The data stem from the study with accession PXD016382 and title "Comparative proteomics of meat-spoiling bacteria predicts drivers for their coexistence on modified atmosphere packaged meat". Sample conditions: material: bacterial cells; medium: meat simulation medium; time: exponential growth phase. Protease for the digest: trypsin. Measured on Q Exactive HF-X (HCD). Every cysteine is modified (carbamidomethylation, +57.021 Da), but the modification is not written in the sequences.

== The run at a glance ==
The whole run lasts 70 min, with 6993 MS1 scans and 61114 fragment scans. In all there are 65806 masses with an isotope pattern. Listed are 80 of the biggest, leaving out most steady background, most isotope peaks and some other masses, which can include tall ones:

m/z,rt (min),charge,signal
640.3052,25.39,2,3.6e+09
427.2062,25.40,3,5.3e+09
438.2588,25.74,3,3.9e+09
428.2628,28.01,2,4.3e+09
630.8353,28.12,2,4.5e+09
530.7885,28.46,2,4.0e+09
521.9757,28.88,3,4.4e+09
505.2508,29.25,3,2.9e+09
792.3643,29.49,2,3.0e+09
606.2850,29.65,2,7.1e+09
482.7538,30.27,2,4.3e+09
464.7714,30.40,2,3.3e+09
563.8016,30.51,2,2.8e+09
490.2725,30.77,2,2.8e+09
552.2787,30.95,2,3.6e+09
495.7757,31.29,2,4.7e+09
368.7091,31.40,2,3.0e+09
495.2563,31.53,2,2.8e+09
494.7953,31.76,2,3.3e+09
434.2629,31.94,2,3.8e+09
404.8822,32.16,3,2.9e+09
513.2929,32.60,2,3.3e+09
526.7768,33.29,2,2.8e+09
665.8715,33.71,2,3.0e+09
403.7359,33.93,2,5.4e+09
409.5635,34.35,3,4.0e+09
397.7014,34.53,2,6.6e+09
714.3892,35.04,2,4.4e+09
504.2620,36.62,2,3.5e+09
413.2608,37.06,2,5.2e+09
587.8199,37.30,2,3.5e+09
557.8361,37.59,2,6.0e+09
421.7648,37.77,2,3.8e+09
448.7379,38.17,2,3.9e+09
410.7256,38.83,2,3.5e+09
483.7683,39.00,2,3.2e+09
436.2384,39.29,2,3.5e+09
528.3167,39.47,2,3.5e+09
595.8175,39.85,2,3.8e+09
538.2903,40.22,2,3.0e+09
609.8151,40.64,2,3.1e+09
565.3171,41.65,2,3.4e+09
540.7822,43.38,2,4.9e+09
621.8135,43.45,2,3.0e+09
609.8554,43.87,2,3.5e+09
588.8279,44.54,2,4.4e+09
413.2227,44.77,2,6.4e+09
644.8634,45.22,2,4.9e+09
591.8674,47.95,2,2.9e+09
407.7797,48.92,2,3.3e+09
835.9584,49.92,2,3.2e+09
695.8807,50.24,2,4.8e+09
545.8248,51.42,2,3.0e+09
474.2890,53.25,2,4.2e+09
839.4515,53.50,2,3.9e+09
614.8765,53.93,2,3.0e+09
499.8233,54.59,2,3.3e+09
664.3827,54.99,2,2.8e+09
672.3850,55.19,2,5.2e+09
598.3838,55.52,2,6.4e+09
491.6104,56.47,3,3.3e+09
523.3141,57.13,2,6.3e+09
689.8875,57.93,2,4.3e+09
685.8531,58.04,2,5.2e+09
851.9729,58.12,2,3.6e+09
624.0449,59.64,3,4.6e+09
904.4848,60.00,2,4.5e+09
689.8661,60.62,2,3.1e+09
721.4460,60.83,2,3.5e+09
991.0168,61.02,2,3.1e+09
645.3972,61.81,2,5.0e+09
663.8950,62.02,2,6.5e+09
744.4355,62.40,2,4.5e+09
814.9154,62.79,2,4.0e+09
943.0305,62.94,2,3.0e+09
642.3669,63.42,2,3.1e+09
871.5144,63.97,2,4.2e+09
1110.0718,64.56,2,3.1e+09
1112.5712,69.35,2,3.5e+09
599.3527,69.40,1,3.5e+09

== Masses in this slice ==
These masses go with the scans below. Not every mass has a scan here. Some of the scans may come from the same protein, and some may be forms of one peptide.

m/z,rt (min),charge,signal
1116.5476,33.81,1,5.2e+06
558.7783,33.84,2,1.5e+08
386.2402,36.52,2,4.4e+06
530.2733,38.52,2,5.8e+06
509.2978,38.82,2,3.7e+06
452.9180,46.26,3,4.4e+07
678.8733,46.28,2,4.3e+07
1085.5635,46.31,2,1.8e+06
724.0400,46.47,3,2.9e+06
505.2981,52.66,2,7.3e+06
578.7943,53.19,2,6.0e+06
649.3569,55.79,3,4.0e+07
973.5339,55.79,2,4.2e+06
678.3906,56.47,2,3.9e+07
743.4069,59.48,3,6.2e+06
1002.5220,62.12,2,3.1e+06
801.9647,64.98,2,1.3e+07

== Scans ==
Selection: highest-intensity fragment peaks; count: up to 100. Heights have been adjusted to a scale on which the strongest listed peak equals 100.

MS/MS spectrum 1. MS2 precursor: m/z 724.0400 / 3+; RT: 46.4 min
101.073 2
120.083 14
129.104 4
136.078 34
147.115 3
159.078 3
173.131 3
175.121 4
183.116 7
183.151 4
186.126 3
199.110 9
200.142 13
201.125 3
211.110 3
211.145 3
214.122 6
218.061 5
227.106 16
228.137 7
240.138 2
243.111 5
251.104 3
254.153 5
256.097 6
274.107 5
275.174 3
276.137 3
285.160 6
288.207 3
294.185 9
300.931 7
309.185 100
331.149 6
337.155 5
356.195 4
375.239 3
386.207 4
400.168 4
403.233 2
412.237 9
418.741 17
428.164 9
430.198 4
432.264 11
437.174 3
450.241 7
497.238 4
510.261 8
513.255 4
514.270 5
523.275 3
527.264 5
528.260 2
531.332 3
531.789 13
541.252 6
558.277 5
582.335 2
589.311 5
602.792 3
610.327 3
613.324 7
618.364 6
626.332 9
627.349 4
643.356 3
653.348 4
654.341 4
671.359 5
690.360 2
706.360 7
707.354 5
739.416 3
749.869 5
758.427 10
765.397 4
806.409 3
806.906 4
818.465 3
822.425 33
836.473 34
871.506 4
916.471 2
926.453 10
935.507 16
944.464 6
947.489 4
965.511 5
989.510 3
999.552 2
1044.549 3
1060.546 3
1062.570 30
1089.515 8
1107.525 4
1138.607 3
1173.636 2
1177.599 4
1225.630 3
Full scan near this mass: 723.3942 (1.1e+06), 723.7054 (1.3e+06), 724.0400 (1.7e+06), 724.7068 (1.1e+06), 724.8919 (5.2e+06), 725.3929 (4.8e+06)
Peak assignments:
y1 +K	147.115
y2 +Q	275.174
y3 +H	412.237
y4 +D	527.264
y5 +V	626.332
y6 +I	739.416
y7 +P	836.473
y7^2	418.741
y8 +E	965.511
y9 +P	1062.570
y9^2	531.789
y10 +Y	1225.630
y10^2	613.324
y13^2 +GTD	749.869
y14^2 +I	806.409
b2 +QV	228.137
b3 +G	285.160
b5 +CI	558.277
b6 +I	671.359
b9 +GTD	944.464
b10 +Y	1107.525
y1-18	129.104
y7-18	818.465
y9-18	1044.549
y9-17^2	523.275
b2-17	211.110
b4-17	428.164
b5-17	541.252
b6-18	653.348
b6-17	654.341
b9-18	926.453
b10-18	1089.515
a1	101.073
a2	200.142
a9	916.471
int GTD-18	256.097
int GTD	274.107
int GCI	331.149
int GTDY	437.174
int PIVDHQ	690.360
imm Y	136.078
y14^2 isotope	806.906
First choice: QVGCIIGTDYPEPIVDHQK isolated at M+1 (prob. 0.99)

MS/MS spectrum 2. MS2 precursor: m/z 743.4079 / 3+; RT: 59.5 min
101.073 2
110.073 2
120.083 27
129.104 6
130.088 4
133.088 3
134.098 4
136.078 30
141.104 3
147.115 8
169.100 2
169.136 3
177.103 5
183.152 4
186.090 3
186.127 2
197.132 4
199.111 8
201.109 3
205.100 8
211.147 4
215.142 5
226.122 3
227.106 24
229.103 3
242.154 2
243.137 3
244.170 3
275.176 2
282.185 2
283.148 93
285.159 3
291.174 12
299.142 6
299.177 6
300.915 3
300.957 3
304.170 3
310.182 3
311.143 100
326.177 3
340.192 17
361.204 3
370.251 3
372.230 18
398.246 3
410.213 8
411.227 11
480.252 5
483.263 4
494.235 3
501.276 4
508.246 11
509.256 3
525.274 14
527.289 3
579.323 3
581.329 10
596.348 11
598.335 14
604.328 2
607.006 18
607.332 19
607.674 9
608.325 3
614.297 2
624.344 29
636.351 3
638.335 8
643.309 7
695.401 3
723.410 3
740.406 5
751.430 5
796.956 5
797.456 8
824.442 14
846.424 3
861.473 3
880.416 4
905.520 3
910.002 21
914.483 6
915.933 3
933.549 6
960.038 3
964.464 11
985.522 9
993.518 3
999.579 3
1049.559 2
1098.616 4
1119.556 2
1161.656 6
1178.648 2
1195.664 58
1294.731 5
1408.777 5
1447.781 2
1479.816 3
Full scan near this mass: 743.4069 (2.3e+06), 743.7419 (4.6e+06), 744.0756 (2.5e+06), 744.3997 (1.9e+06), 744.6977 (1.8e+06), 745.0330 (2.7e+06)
Peak assignments:
y1 +K	147.115
y2 +Q	275.176
y3 +P	372.230
y4 +E	501.276
y5 +H	638.335
y7 +YL	914.483
y8 +A	985.522
y9 +I	1098.616
y10 +P	1195.664
y10^2	598.335
y11 +V	1294.731
y12 +N	1408.777
y13 +A	1479.816
y13^2	740.406
y14^2 +L	796.956
y15^2 +E	861.473
y16^2 +P	910.002
y16^3	607.006
b2 +FY	311.143
b3 +V	410.213
y1-18	129.104
y1-17	130.088
y4-18	483.263
y10-17	1178.648
a2	283.148
int VP-28	169.136
int PI-28	183.152
int AN	186.090
int VP	197.132
int PE-28	199.111
int PI	211.147
int EL-28	215.142
int PQ	226.122
int PE	227.106
int EL	243.137
int PIA	282.185
int ANV	285.159
int LAN	299.177
int VPE	326.177
int PEL	340.192
int LANV	398.246
int PELA	411.227
int PELAN	525.274
int PELANV	624.344
int PIAYLH	695.401
imm Q	101.073
imm H	110.073
imm F	120.083
imm Y	136.078
y14^2 isotope	797.456
First choice: FYVPELANVPIAYLHEPQK (prob. 0.99)

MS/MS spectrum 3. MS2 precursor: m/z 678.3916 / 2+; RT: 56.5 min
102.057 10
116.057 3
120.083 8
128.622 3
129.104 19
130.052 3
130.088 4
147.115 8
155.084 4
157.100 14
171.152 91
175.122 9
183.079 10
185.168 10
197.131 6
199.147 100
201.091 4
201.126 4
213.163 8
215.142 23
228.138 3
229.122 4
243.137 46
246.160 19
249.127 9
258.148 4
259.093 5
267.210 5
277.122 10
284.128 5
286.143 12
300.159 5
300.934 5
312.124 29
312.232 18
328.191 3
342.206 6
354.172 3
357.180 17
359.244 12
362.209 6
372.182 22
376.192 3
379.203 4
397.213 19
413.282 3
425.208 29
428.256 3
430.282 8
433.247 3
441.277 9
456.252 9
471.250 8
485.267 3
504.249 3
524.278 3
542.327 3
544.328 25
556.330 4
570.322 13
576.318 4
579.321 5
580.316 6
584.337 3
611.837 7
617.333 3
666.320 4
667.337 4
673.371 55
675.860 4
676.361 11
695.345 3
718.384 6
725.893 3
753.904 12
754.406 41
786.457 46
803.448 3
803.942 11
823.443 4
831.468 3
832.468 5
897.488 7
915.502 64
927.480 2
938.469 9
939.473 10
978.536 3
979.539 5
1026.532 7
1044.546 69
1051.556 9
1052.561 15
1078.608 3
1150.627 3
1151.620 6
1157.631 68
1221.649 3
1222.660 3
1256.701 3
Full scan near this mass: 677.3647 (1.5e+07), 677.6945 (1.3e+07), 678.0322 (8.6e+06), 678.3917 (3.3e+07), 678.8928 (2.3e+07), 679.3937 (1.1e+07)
Peak assignments:
y1 +R	175.122
y2 +A	246.160
y3 +I	359.244
y4 +A	430.282
y5 +N	544.328
y6 +E	673.371
y7 +I	786.457
y8 +E	915.502
y9 +E	1044.546
y10 +L	1157.631
y10^2	579.321
y11 +V	1256.701
b2 +VV	199.147
b3 +L	312.232
b4 +E	441.277
b5 +E	570.322
y8-18	897.488
y9-18	1026.532
a2	171.152
a4	413.282
a5	542.327
int VL-28	185.168
int VL	213.163
int LE-28	215.142
int LE	243.137
int VLE	342.206
int LEE-18	354.172
int IEN	357.180
int LEE	372.182
int VLEE	471.250
int LEEI	485.267
imm E	102.057
First choice: VVLEEIENAIAR (prob. 0.99)

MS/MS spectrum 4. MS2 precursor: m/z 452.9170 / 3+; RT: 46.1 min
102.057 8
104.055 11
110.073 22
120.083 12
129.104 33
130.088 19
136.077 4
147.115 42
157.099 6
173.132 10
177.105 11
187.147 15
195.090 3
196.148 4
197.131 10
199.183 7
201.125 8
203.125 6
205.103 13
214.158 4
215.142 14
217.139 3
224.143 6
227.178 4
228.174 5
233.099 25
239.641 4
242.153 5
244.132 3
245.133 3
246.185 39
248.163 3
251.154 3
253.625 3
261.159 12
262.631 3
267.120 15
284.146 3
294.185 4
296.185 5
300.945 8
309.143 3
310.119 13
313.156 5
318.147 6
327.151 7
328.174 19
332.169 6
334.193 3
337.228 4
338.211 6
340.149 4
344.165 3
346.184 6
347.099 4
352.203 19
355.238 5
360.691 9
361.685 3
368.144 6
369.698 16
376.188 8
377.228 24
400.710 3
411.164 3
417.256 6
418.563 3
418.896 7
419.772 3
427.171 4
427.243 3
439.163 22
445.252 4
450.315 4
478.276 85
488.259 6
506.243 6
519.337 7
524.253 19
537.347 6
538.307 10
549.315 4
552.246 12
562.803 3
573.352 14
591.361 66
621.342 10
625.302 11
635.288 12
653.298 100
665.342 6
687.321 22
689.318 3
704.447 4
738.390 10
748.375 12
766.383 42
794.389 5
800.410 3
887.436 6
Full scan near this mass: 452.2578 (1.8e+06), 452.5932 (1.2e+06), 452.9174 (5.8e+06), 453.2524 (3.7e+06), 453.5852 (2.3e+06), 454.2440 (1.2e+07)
Peak assignments:
y1 +K	147.115
y2 +V	246.185
y3 +M	377.228
y4 +T	478.276
y4^2	239.641
y5 +L	591.361
y5^2	296.185
y6 +I	704.447
b2 +TI	215.142
b3 +H	352.203
b5 +GD	524.253
b5^2	262.631
b6 +E	653.298
b6^2	327.151
b7 +I	766.383
y1-18	129.104
y1-17	130.088
y2-18	228.174
y5-18	573.352
y10-18^2	562.803
b2-18	197.131
b3-18	334.193
b5-18	506.243
b5-18^2	253.625
b6-18	635.288
b6-18^2	318.147
b7-18	748.375
a2	187.147
a6	625.302
a7	738.390
int HG	195.090
int IL-28	199.183
int TM-28	205.103
int IL	227.178
int TM	233.099
int IH	251.154
int HGD	310.119
int LTM-18	328.174
int TMV	332.169
int LTM	346.184
int HGDE	439.163
int LTMV	445.252
imm E	102.057
imm M	104.055
imm H	110.073
First choice: TIHGDEILTMVK (prob. 0.99)

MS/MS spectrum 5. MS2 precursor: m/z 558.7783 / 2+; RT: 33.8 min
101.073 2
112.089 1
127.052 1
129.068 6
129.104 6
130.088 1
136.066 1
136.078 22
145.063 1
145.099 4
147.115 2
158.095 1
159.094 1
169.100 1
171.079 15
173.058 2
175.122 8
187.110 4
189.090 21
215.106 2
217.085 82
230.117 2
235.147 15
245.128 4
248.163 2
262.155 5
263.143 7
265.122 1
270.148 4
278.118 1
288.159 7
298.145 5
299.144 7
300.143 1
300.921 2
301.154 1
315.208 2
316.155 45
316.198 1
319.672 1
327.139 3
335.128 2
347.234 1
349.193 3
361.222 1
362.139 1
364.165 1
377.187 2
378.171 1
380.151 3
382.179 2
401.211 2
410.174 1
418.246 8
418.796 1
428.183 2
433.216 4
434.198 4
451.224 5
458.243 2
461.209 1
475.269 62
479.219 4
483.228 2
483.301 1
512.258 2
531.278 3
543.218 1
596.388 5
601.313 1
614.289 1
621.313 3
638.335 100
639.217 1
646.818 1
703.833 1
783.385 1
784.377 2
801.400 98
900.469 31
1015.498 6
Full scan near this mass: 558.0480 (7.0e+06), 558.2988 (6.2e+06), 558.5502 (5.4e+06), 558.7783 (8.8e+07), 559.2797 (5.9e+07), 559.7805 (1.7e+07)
Peak assignments:
y1 +R	175.122
y2 +S	262.155
y3 +V	361.222
y4 +G	418.246
y5 +G	475.269
y6 +Y	638.335
y6^2	319.672
y7 +Y	801.400
y8 +V	900.469
y9 +D	1015.498
b2 +TD	217.085
b3 +V	316.155
b4 +Y	479.219
y1-17	158.095
y2-17	245.128
y5-17	458.243
y6-17	621.313
y7-18	783.385
y7-17	784.377
b3-18	298.145
b4-18	461.209
a2	189.090
a3	288.159
a4	451.224
int VS-18	169.100
int VS	187.110
int DV	215.106
int VY-28	235.147
int VY	263.143
int YGG	278.118
int YY-28	299.144
int GGVS	301.154
int YY	327.139
int YGGV	377.187
int DVY	378.171
int VYYG	483.228
imm R-17	112.089
imm Y	136.078
First choice: TDVYYGGVSR (prob. 0.99)

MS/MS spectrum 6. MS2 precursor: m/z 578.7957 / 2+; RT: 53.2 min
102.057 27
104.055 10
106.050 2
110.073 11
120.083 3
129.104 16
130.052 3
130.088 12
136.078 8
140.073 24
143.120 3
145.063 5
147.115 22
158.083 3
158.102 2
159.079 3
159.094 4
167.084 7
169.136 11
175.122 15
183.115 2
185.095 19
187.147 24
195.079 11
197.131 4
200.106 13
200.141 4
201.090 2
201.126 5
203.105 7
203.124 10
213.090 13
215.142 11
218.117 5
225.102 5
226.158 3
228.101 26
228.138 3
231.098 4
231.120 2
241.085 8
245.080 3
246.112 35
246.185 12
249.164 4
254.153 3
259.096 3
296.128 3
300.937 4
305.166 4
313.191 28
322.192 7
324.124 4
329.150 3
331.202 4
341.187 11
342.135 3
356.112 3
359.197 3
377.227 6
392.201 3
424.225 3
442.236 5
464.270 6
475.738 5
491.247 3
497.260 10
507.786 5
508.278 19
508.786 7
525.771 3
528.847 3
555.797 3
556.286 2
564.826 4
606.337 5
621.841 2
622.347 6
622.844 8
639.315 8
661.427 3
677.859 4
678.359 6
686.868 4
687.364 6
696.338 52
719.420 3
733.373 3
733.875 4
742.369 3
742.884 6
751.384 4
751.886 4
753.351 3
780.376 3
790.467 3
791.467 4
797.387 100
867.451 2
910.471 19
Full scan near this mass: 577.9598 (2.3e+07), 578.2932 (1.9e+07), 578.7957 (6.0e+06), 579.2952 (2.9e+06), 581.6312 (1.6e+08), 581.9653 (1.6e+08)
Peak assignments:
y1 +R	175.122
y2 +F	322.192
y3 +W	508.278
y4 +M	639.315
y5 +G	696.338
y6 +T	797.387
y7 +I	910.471
b2 +SG	145.063
b3 +T	246.112
b4 +I	359.197
y2-17	305.166
y3-17	491.247
y8-18^2	497.260
y9-18^2	525.771
b3-18	228.101
b4-18	341.187
b5-18	442.236
a3	218.117
a4	331.202
imm M	104.055
imm F	120.083
imm W	159.094
First choice: SGTITGMWFR isolated at M+1 (prob. 0.99)

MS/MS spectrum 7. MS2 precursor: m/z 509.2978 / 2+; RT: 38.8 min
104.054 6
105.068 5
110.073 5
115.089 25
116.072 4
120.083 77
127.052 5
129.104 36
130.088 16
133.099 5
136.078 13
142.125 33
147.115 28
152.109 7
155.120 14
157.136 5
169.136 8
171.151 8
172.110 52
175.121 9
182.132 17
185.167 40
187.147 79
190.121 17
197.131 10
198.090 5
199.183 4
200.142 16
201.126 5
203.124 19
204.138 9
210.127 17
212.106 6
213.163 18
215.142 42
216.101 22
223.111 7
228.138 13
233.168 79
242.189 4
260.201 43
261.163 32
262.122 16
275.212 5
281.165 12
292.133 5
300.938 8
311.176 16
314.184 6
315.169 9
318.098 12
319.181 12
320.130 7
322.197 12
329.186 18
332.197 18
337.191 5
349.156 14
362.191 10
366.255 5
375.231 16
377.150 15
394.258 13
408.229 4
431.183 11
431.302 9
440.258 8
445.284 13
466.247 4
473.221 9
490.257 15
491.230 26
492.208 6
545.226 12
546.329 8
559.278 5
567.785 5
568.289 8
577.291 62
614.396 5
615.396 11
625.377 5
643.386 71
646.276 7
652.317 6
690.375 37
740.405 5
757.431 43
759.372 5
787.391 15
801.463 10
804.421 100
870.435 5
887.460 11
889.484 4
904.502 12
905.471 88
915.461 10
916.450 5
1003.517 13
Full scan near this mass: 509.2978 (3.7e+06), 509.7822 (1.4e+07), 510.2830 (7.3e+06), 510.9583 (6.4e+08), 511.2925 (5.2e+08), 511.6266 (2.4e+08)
Peak assignments:
y1 +K	147.115
y2 +G	204.138
y3 +Q	332.197
y4 +L	445.284
y5 +T	546.329
y6 +P	643.386
y6^2	322.197
y7 +N	757.431
y8 +F	904.502
b2 +IF	261.163
y1-18	129.104
y1-17	130.088
y3-18	314.184
y3-17	315.169
y6-18	625.377
y7-17	740.405
a2	233.168
int PTLQ	440.258
imm F	120.083
First choice: IFNPTLQGK (prob. 0.99)
Another precursor seems to contribute: ITNLSDDLK [z=2] - b2 215.142, y2 260.201, b3 329.186, y3 375.231, y4 490.257, y5 577.291, y6 690.375, y7 804.421, y8 905.471

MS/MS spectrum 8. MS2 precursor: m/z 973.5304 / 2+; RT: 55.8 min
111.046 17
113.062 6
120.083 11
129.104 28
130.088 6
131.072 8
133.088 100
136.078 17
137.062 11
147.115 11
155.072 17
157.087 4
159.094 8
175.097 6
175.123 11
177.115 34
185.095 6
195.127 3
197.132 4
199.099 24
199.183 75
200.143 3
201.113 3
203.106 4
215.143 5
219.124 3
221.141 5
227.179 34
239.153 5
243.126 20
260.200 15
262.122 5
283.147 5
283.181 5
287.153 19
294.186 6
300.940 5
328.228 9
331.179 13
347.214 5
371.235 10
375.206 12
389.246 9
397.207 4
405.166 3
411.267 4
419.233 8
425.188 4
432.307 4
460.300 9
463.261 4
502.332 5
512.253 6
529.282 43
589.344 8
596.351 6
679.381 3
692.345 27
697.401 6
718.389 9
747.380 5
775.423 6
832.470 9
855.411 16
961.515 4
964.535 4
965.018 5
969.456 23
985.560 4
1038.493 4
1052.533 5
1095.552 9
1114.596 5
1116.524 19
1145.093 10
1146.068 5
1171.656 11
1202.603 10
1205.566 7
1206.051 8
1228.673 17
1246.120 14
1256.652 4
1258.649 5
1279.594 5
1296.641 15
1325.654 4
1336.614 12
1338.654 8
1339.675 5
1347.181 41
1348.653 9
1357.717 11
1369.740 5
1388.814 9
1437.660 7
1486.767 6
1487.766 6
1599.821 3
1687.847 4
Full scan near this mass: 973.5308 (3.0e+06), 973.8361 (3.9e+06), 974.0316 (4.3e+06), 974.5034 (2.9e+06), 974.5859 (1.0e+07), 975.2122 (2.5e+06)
Peak assignments:
y1 +K	147.115
y2 +L	260.200
y3 +E	389.246
y4 +I	502.332
y7 +GSW	832.470
y8 +E	961.515
y10 +PI	1171.656
y11 +G	1228.673
y12 +E	1357.717
y13 +E	1486.767
b2 +KA	200.143
b3 +F	347.214
b4 +L	460.300
b5 +E	589.344
b6 +E	718.389
b9 +GPI	985.560
b10 +E	1114.596
b12 +GS	1258.649
y1-18	129.104
y1-17	130.088
y3-18	371.235
a4	432.307
precursor-18^2	964.535
precursor-17^2	965.018
imm F	120.083
imm W	159.094
y13 isotope	1487.766
First choice: KAFLEEGPIEGSWIELK (prob. 0.99)

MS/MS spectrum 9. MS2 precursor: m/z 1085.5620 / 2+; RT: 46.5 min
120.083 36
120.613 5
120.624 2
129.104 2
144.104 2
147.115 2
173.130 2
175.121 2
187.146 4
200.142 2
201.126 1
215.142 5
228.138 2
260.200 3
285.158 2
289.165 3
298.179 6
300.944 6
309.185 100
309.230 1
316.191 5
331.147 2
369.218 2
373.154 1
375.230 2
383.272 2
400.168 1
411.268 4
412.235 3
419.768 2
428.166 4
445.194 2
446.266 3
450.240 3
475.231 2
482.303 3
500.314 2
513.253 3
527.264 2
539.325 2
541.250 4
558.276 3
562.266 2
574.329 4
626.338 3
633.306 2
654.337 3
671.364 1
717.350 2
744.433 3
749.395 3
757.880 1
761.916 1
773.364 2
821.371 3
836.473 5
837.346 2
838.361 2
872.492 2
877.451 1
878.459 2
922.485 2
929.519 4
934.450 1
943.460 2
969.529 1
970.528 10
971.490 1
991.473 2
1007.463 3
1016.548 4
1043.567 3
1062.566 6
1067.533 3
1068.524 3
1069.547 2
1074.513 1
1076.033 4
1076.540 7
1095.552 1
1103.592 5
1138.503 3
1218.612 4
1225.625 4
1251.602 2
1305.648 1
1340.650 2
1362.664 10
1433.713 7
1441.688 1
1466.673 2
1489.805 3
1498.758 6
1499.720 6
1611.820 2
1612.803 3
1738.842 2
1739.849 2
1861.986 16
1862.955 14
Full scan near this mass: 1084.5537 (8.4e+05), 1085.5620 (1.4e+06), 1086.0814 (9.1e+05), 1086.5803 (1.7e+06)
Peak assignments:
y1 +K	147.115
y3 +HQ	412.235
y4 +D	527.264
y5 +V	626.338
y7 +PI	836.473
y9 +PE	1062.566
y10 +Y	1225.625
y11 +D	1340.650
y12 +T	1441.688
y13 +G	1498.758
y14 +I	1611.820
y17^2 +GCI	971.490
b2 +QV	228.138
b3 +G	285.158
b4 +C	445.194
b5 +I	558.276
b6 +I	671.364
y1-18	129.104
y16-17^2	934.450
b4-17	428.166
b5-17	541.250
b6-17	654.337
b16-18	1739.849
a2	200.142
precursor-18^2	1076.033
precursor-17^2	1076.540
First choice: QVGCIIGTDYPEPIVDHQK isolated at M+1 (prob. 0.90)

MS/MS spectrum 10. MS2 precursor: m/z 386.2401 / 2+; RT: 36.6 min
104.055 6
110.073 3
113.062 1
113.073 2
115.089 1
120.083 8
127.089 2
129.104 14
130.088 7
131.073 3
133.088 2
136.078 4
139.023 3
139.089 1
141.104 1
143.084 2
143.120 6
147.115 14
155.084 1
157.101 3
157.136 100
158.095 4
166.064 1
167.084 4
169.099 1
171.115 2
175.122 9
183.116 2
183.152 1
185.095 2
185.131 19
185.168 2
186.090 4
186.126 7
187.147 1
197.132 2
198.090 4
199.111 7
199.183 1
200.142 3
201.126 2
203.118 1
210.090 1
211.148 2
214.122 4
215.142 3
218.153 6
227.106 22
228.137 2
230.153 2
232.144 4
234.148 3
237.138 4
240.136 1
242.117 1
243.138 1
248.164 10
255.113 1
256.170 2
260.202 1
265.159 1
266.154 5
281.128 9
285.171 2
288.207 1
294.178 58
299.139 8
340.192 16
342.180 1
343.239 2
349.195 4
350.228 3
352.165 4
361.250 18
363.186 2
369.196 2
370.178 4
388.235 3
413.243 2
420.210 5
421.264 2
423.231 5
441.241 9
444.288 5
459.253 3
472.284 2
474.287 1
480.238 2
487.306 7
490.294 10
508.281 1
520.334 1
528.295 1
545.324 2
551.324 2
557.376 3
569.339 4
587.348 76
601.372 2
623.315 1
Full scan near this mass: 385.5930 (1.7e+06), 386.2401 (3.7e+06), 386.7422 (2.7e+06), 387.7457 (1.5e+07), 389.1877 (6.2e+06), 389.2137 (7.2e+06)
Peak assignments:
y1 +K	147.115
y2 +T	248.164
y3 +L	361.250
y4 +E	490.294
y5 +P	587.348
y5^2	294.178
b2 +AI	185.131
y1-18	129.104
y1-17	130.088
y2-18	230.153
y3-18	343.239
y4-18	472.284
y4-17^2	237.138
y5-18	569.339
y5-18^2	285.171
a2	157.136
int IP-28	183.152
int LT-28	187.147
int LT-18	197.132
int PE-28	199.111
int IP	211.148
int LT	215.142
int PE	227.106
int EL	243.138
int IPE	340.192
int PELT	441.241
First choice: AIPELTK (prob. 0.80)

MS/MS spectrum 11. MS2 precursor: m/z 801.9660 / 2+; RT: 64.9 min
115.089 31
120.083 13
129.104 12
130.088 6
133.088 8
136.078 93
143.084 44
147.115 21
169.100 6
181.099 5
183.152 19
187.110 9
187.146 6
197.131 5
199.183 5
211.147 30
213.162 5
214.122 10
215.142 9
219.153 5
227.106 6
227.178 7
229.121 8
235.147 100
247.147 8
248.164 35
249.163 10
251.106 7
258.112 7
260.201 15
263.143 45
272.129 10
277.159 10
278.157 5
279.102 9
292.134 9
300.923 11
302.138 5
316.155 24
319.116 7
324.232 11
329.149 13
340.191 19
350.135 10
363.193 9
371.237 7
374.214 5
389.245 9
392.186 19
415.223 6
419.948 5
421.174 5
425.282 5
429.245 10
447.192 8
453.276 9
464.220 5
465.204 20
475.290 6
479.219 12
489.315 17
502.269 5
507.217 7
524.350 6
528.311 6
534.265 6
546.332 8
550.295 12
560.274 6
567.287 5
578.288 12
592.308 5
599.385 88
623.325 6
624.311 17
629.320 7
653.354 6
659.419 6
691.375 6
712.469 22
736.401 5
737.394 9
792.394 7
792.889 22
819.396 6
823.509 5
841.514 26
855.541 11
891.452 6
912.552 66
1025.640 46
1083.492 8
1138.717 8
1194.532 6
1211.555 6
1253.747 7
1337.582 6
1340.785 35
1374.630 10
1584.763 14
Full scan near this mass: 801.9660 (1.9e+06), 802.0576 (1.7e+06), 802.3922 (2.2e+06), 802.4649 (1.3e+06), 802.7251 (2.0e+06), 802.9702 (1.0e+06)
Peak assignments:
y1 +K	147.115
y2 +L	260.201
y3 +E	389.245
y5 +PI	599.385
y6 +I	712.469
y7 +E	841.514
y8 +A	912.552
y9 +L	1025.640
y10 +L	1138.717
y11 +D	1253.747
y12 +S	1340.785
b2 +YV	263.143
b4 +SD	465.204
b5 +L	578.288
b6 +L	691.375
b8 +AE	891.452
y1-18	129.104
y1-17	130.088
y3-18	371.237
y7-18	823.509
b4-18	447.192
b5-18	560.274
a2	235.147
a5	550.295
int VS-18	169.100
int IP-28	183.152
int VS	187.110
int LL-28	199.183
int IP	211.147
int LL	227.178
int DL	229.121
int VSD	302.138
int SDL	316.155
int IPI	324.232
int EIP	340.191
int VSDL	415.223
int EIPI	453.276
imm Y	136.078
First choice: YVSDLLAEIPIELK (prob. 0.99)

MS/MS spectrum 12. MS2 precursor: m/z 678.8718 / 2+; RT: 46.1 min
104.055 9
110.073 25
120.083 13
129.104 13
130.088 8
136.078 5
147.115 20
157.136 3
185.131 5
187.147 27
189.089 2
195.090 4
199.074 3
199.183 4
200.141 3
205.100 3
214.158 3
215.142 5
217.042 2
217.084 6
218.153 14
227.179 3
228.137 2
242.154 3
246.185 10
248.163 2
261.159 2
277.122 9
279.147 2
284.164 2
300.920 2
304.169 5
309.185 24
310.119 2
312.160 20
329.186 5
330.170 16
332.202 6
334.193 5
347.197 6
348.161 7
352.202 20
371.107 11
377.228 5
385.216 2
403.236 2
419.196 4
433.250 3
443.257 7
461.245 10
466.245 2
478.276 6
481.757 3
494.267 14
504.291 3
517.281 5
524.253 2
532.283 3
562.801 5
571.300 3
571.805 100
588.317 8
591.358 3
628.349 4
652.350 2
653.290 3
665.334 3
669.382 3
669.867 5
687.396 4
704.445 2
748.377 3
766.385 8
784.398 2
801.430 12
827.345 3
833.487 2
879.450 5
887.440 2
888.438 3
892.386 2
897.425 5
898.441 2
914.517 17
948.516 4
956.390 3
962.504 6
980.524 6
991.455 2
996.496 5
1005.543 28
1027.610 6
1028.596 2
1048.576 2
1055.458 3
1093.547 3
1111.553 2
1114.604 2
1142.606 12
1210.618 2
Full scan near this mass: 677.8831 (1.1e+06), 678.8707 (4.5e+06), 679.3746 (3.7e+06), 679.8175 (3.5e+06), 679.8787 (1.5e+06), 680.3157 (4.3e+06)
The same neutral mass as scan 4, in a different charge state and at about the same time. Shared peaks include that scan's b6, b7, y1, y2, y3, y4, y5 and y6.
Peak assignments:
y1 +K	147.115
y2 +V	246.185
y3 +M	377.228
y4 +T	478.276
y5 +L	591.358
y6 +I	704.445
y7 +E	833.487
y8 +D	948.516
y9 +G	1005.543
y10 +H	1142.606
y10^2	571.805
y11^2 +I	628.349
b2 +TI	215.142
b3 +H	352.202
b5 +GD	524.253
b6 +E	653.290
b7 +I	766.385
b9 +LT	980.524
b10 +M	1111.553
b11 +V	1210.618
y1-18	129.104
y1-17	130.088
y4-17	461.245
y8-17^2	466.245
y9-18^2	494.267
y10-18^2	562.801
b3-18	334.193
b7-18	748.377
b9-18	962.504
b9-18^2	481.757
b10-18	1093.547
a2	187.147
precursor-18^2	669.867
int HG	195.090
int IL-28	199.183
int IL	227.179
int HGD	310.119
imm M	104.055
imm H	110.073
First choice: TIHGDEILTMVK (prob. 0.99)
Another precursor seems to contribute: FGVVEFDENM(ox)R [z=2] - b2 205.100, b3 304.169, b4 403.236, b5 532.283, y6 827.345, y7 956.390, y8 1055.458

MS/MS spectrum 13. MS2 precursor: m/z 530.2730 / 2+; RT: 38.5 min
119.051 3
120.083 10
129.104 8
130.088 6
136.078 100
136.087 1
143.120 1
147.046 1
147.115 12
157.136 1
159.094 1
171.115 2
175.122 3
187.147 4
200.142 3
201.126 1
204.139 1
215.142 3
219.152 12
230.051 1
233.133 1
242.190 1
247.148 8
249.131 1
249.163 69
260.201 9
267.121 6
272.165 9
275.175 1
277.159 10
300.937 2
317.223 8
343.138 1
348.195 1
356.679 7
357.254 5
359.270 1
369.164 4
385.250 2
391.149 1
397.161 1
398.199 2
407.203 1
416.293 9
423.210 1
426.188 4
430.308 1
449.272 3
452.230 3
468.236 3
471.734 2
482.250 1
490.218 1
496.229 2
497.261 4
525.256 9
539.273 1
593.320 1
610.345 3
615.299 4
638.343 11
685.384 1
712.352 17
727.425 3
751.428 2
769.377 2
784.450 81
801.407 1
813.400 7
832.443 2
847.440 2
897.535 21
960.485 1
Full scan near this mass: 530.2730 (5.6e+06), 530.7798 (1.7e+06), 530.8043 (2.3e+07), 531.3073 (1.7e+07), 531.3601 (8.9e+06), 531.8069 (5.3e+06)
Peak assignments:
y1 +R	175.122
y3 +YN	452.230
y4 +Y	615.299
y5 +P	712.352
y5^2	356.679
y6 +T	813.400
y6^2	407.203
b2 +VF	247.148
b3 +T	348.195
y6-18^2	398.199
y7-18^2	471.734
a2	219.152
imm F	120.083
imm Y	136.078
First choice: VFTPYYNR (prob. 0.98)

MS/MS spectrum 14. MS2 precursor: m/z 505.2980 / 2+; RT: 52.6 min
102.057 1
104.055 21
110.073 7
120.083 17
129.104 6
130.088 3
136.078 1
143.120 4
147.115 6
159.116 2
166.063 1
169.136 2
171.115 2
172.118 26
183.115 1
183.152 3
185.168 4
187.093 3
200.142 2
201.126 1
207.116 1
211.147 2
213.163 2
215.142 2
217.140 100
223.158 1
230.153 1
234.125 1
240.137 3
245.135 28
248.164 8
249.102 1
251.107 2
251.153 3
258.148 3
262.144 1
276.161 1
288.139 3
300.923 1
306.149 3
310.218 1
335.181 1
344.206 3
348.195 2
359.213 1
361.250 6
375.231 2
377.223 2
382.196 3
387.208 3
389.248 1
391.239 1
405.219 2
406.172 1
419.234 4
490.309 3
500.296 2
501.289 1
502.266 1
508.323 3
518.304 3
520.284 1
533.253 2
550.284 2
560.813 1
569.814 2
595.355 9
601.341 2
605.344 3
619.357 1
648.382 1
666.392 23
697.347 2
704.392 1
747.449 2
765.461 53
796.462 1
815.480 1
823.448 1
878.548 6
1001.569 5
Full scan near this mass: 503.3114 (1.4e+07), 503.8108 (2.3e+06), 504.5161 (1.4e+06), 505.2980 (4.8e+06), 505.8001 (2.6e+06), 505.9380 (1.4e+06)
Peak assignments:
y1 +K	147.115
y2 +T	248.164
y3 +L	361.250
y4 +F	508.323
y5 +S	595.355
y6 +A	666.392
y7 +V	765.461
y8 +I	878.548
b2 +MI	245.135
b3 +V	344.206
y1-18	129.104
y1-17	130.088
y2-18	230.153
y4-18	490.309
y6-18	648.382
y7-18	747.449
a2	217.140
int VA-28	143.120
int VA	171.115
int IV-28	185.168
int IV	213.163
int LT	215.142
int VAS-18	240.137
int VAS	258.148
int ASF-18	288.139
int ASF	306.149
int SFL	348.195
int VASF	405.219
int ASFL	419.234
imm M	104.055
imm F	120.083
First choice: MIVASFLTK (prob. 0.99)

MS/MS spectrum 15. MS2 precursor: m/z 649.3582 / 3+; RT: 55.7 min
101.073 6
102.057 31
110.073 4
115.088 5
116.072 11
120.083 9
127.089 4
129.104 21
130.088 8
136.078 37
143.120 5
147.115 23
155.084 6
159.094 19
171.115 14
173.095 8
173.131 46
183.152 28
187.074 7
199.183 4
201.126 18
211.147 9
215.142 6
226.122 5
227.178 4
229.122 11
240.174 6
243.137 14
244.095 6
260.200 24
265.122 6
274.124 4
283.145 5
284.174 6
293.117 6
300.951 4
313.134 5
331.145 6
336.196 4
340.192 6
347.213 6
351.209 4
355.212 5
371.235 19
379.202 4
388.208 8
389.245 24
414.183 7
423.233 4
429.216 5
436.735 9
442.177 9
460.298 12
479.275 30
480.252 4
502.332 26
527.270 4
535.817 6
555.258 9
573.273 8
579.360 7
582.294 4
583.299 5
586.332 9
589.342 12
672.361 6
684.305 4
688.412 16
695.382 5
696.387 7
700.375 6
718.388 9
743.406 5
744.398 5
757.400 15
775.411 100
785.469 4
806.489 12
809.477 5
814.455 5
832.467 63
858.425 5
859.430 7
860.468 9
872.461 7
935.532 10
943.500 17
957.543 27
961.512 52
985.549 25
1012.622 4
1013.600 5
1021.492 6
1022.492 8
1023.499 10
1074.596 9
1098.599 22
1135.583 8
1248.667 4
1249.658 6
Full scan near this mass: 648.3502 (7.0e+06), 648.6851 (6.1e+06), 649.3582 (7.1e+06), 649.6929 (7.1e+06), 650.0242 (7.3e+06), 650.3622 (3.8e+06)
The same neutral mass as scan 8, at another charge and at about the same time. Recurring here: that scan's b6, b9, y1, y2, y3, y4, y7 and y8.
Peak assignments:
y1 +K	147.115
y2 +L	260.200
y3 +E	389.245
y4 +I	502.332
y5 +W	688.412
y7 +GS	832.467
y8 +E	961.512
y9 +I	1074.596
y10^2 +P	586.332
b3 +KAF	347.213
b4 +L	460.298
b5 +E	589.342
b6 +E	718.388
b7 +G	775.411
b7^2	388.208
b8 +P	872.461
b8^2	436.735
b9 +I	985.549
y1-18	129.104
y1-17	130.088
y3-18	371.235
y5-17^2	336.196
y7-18	814.455
y8-18	943.500
b6-18	700.375
b7-18	757.400
b7-18^2	379.202
int GP-28	127.089
int GP	155.084
int PI-28	183.152
int EG	187.074
int PI	211.147
int LE-28	215.142
int LE	243.137
int SW	274.124
int GSW-18	313.134
int GSW	331.145
int PIE	340.192
imm E	102.057
imm F	120.083
imm W	159.094
First choice: KAFLEEGPIEGSWIELK (prob. 0.99)
Another precursor seems to contribute: LGEGPQIIIYDASMVAHK [z=3] - b2 171.115, y2 284.174, y3 355.212, b6 582.294, y6 672.361, b7 695.382, y8 858.425, y9 1021.492

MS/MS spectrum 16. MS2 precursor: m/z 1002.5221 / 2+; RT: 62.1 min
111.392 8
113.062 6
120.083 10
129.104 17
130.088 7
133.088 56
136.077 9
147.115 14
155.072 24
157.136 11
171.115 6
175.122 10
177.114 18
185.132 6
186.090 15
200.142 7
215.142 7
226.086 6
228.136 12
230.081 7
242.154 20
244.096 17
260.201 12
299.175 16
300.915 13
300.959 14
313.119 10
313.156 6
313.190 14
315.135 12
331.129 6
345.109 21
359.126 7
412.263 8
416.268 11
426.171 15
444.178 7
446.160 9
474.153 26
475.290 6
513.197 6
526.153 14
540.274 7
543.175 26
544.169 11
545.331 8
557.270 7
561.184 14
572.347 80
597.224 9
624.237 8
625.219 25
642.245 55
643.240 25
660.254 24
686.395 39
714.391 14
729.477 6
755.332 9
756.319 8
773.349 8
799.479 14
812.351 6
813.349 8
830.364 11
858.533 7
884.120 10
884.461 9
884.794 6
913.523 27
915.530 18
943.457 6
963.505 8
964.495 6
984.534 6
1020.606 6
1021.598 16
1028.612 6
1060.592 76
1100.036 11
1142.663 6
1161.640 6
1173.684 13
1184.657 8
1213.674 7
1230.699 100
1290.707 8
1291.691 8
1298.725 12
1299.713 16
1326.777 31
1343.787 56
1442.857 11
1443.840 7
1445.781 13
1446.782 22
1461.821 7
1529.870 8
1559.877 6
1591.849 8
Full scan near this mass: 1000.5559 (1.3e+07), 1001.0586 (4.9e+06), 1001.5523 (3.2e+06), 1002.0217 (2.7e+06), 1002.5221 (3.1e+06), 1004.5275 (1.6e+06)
Peak assignments:
y1 +K	147.115
y2 +L	260.201
y4 +SQ	475.290
y5 +P	572.347
y6 +N	686.395
y7 +I	799.479
y8 +N	913.523
y9 +F	1060.592
y10 +I	1173.684
y11 +G	1230.699
y12 +I	1343.787
y13 +V	1442.857
b3 +DDN	345.109
b4 +E	474.153
b5 +S	561.184
b6 +V	660.254
b7 +I	773.349
b8 +G	830.364
b9 +I	943.457
y1-18	129.104
y1-17	130.088
y11-17	1213.674
b5-18	543.175
b6-18	642.245
b7-18	755.332
b7-17	756.319
b8-18	812.351
a4	446.160
int IG	171.115
int NI-28	200.142
int NE-18	226.086
int NI	228.136
int DN	230.081
int QL	242.154
int NE	244.096
int NES-18	313.119
int PSQ	313.156
int NES	331.129
int DNE	359.126
imm F	120.083
b8-18 isotope	813.349
First choice: DDNESVIGIFNINPSQLK isolated at M+1 (prob. 0.99)

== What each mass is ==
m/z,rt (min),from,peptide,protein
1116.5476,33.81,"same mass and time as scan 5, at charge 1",TDVYYGGVSR,PepSY domain-containing protein (A0A7Z8G3Y6)
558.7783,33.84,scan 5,TDVYYGGVSR,PepSY domain-containing protein (A0A7Z8G3Y6)
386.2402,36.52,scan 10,AIPELTK (uncertain),"Deoxyribodipyrimidine photo-lyase (A0A7Z8CZ13), if the peptide is right"
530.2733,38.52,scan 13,VFTPYYNR,Deoxyribodipyrimidine photo-lyase (A0A7Z8CZ13)
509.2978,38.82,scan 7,IFNPTLQGK,Deoxyribodipyrimidine photo-lyase (A0A7Z8CZ13)
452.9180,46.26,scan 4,TIHGDEILTMVK,PepSY domain-containing protein (A0A7Z8G3Y6)
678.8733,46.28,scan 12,TIHGDEILTMVK,PepSY domain-containing protein (A0A7Z8G3Y6)
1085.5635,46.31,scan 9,QVGCIIGTDYPEPIVDHQK isolated at M+1,Deoxyribodipyrimidine photo-lyase (A0A7Z8CZ13)
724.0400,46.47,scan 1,QVGCIIGTDYPEPIVDHQK isolated at M+1,Deoxyribodipyrimidine photo-lyase (A0A7Z8CZ13)
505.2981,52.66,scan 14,MIVASFLTK,Deoxyribodipyrimidine photo-lyase (A0A7Z8CZ13)
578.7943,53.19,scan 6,SGTITGMWFR isolated at M+1,Deoxyribodipyrimidine photo-lyase (A0A7Z8CZ13)
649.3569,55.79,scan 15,KAFLEEGPIEGSWIELK,PepSY domain-containing protein (A0A7Z8G3Y6)
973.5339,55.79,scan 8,KAFLEEGPIEGSWIELK,PepSY domain-containing protein (A0A7Z8G3Y6)
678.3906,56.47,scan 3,VVLEEIENAIAR,DUF3006 domain-containing protein (A0A2R7ZZB7)
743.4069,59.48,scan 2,FYVPELANVPIAYLHEPQK,Deoxyribodipyrimidine photo-lyase (A0A7Z8CZ13)
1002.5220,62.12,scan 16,DDNESVIGIFNINPSQLK isolated at M+1,Deoxyribodipyrimidine photo-lyase (A0A7Z8CZ13)
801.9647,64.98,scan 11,YVSDLLAEIPIELK,Deoxyribodipyrimidine photo-lyase (A0A7Z8CZ13)

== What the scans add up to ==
- Scans 1, 2, 6, 7, 9, 11, 13, 14 and 16: 8 peptides of Deoxyribodipyrimidine photo-lyase (CKN69_08580, A0A7Z8CZ13). These scans cover residues 2-11, 30-47, 150-157, 191-204, 346-354, 399-407, 418-436 and 444-462 of its 474 residues. Scan 10 may belong here too.
- Scans 4, 5, 8, 12 and 15: 3 peptides of PepSY domain-containing protein (CKN69_08380, A0A7Z8G3Y6). These scans cover residues 37-65 and 76-85 of its 111 residues.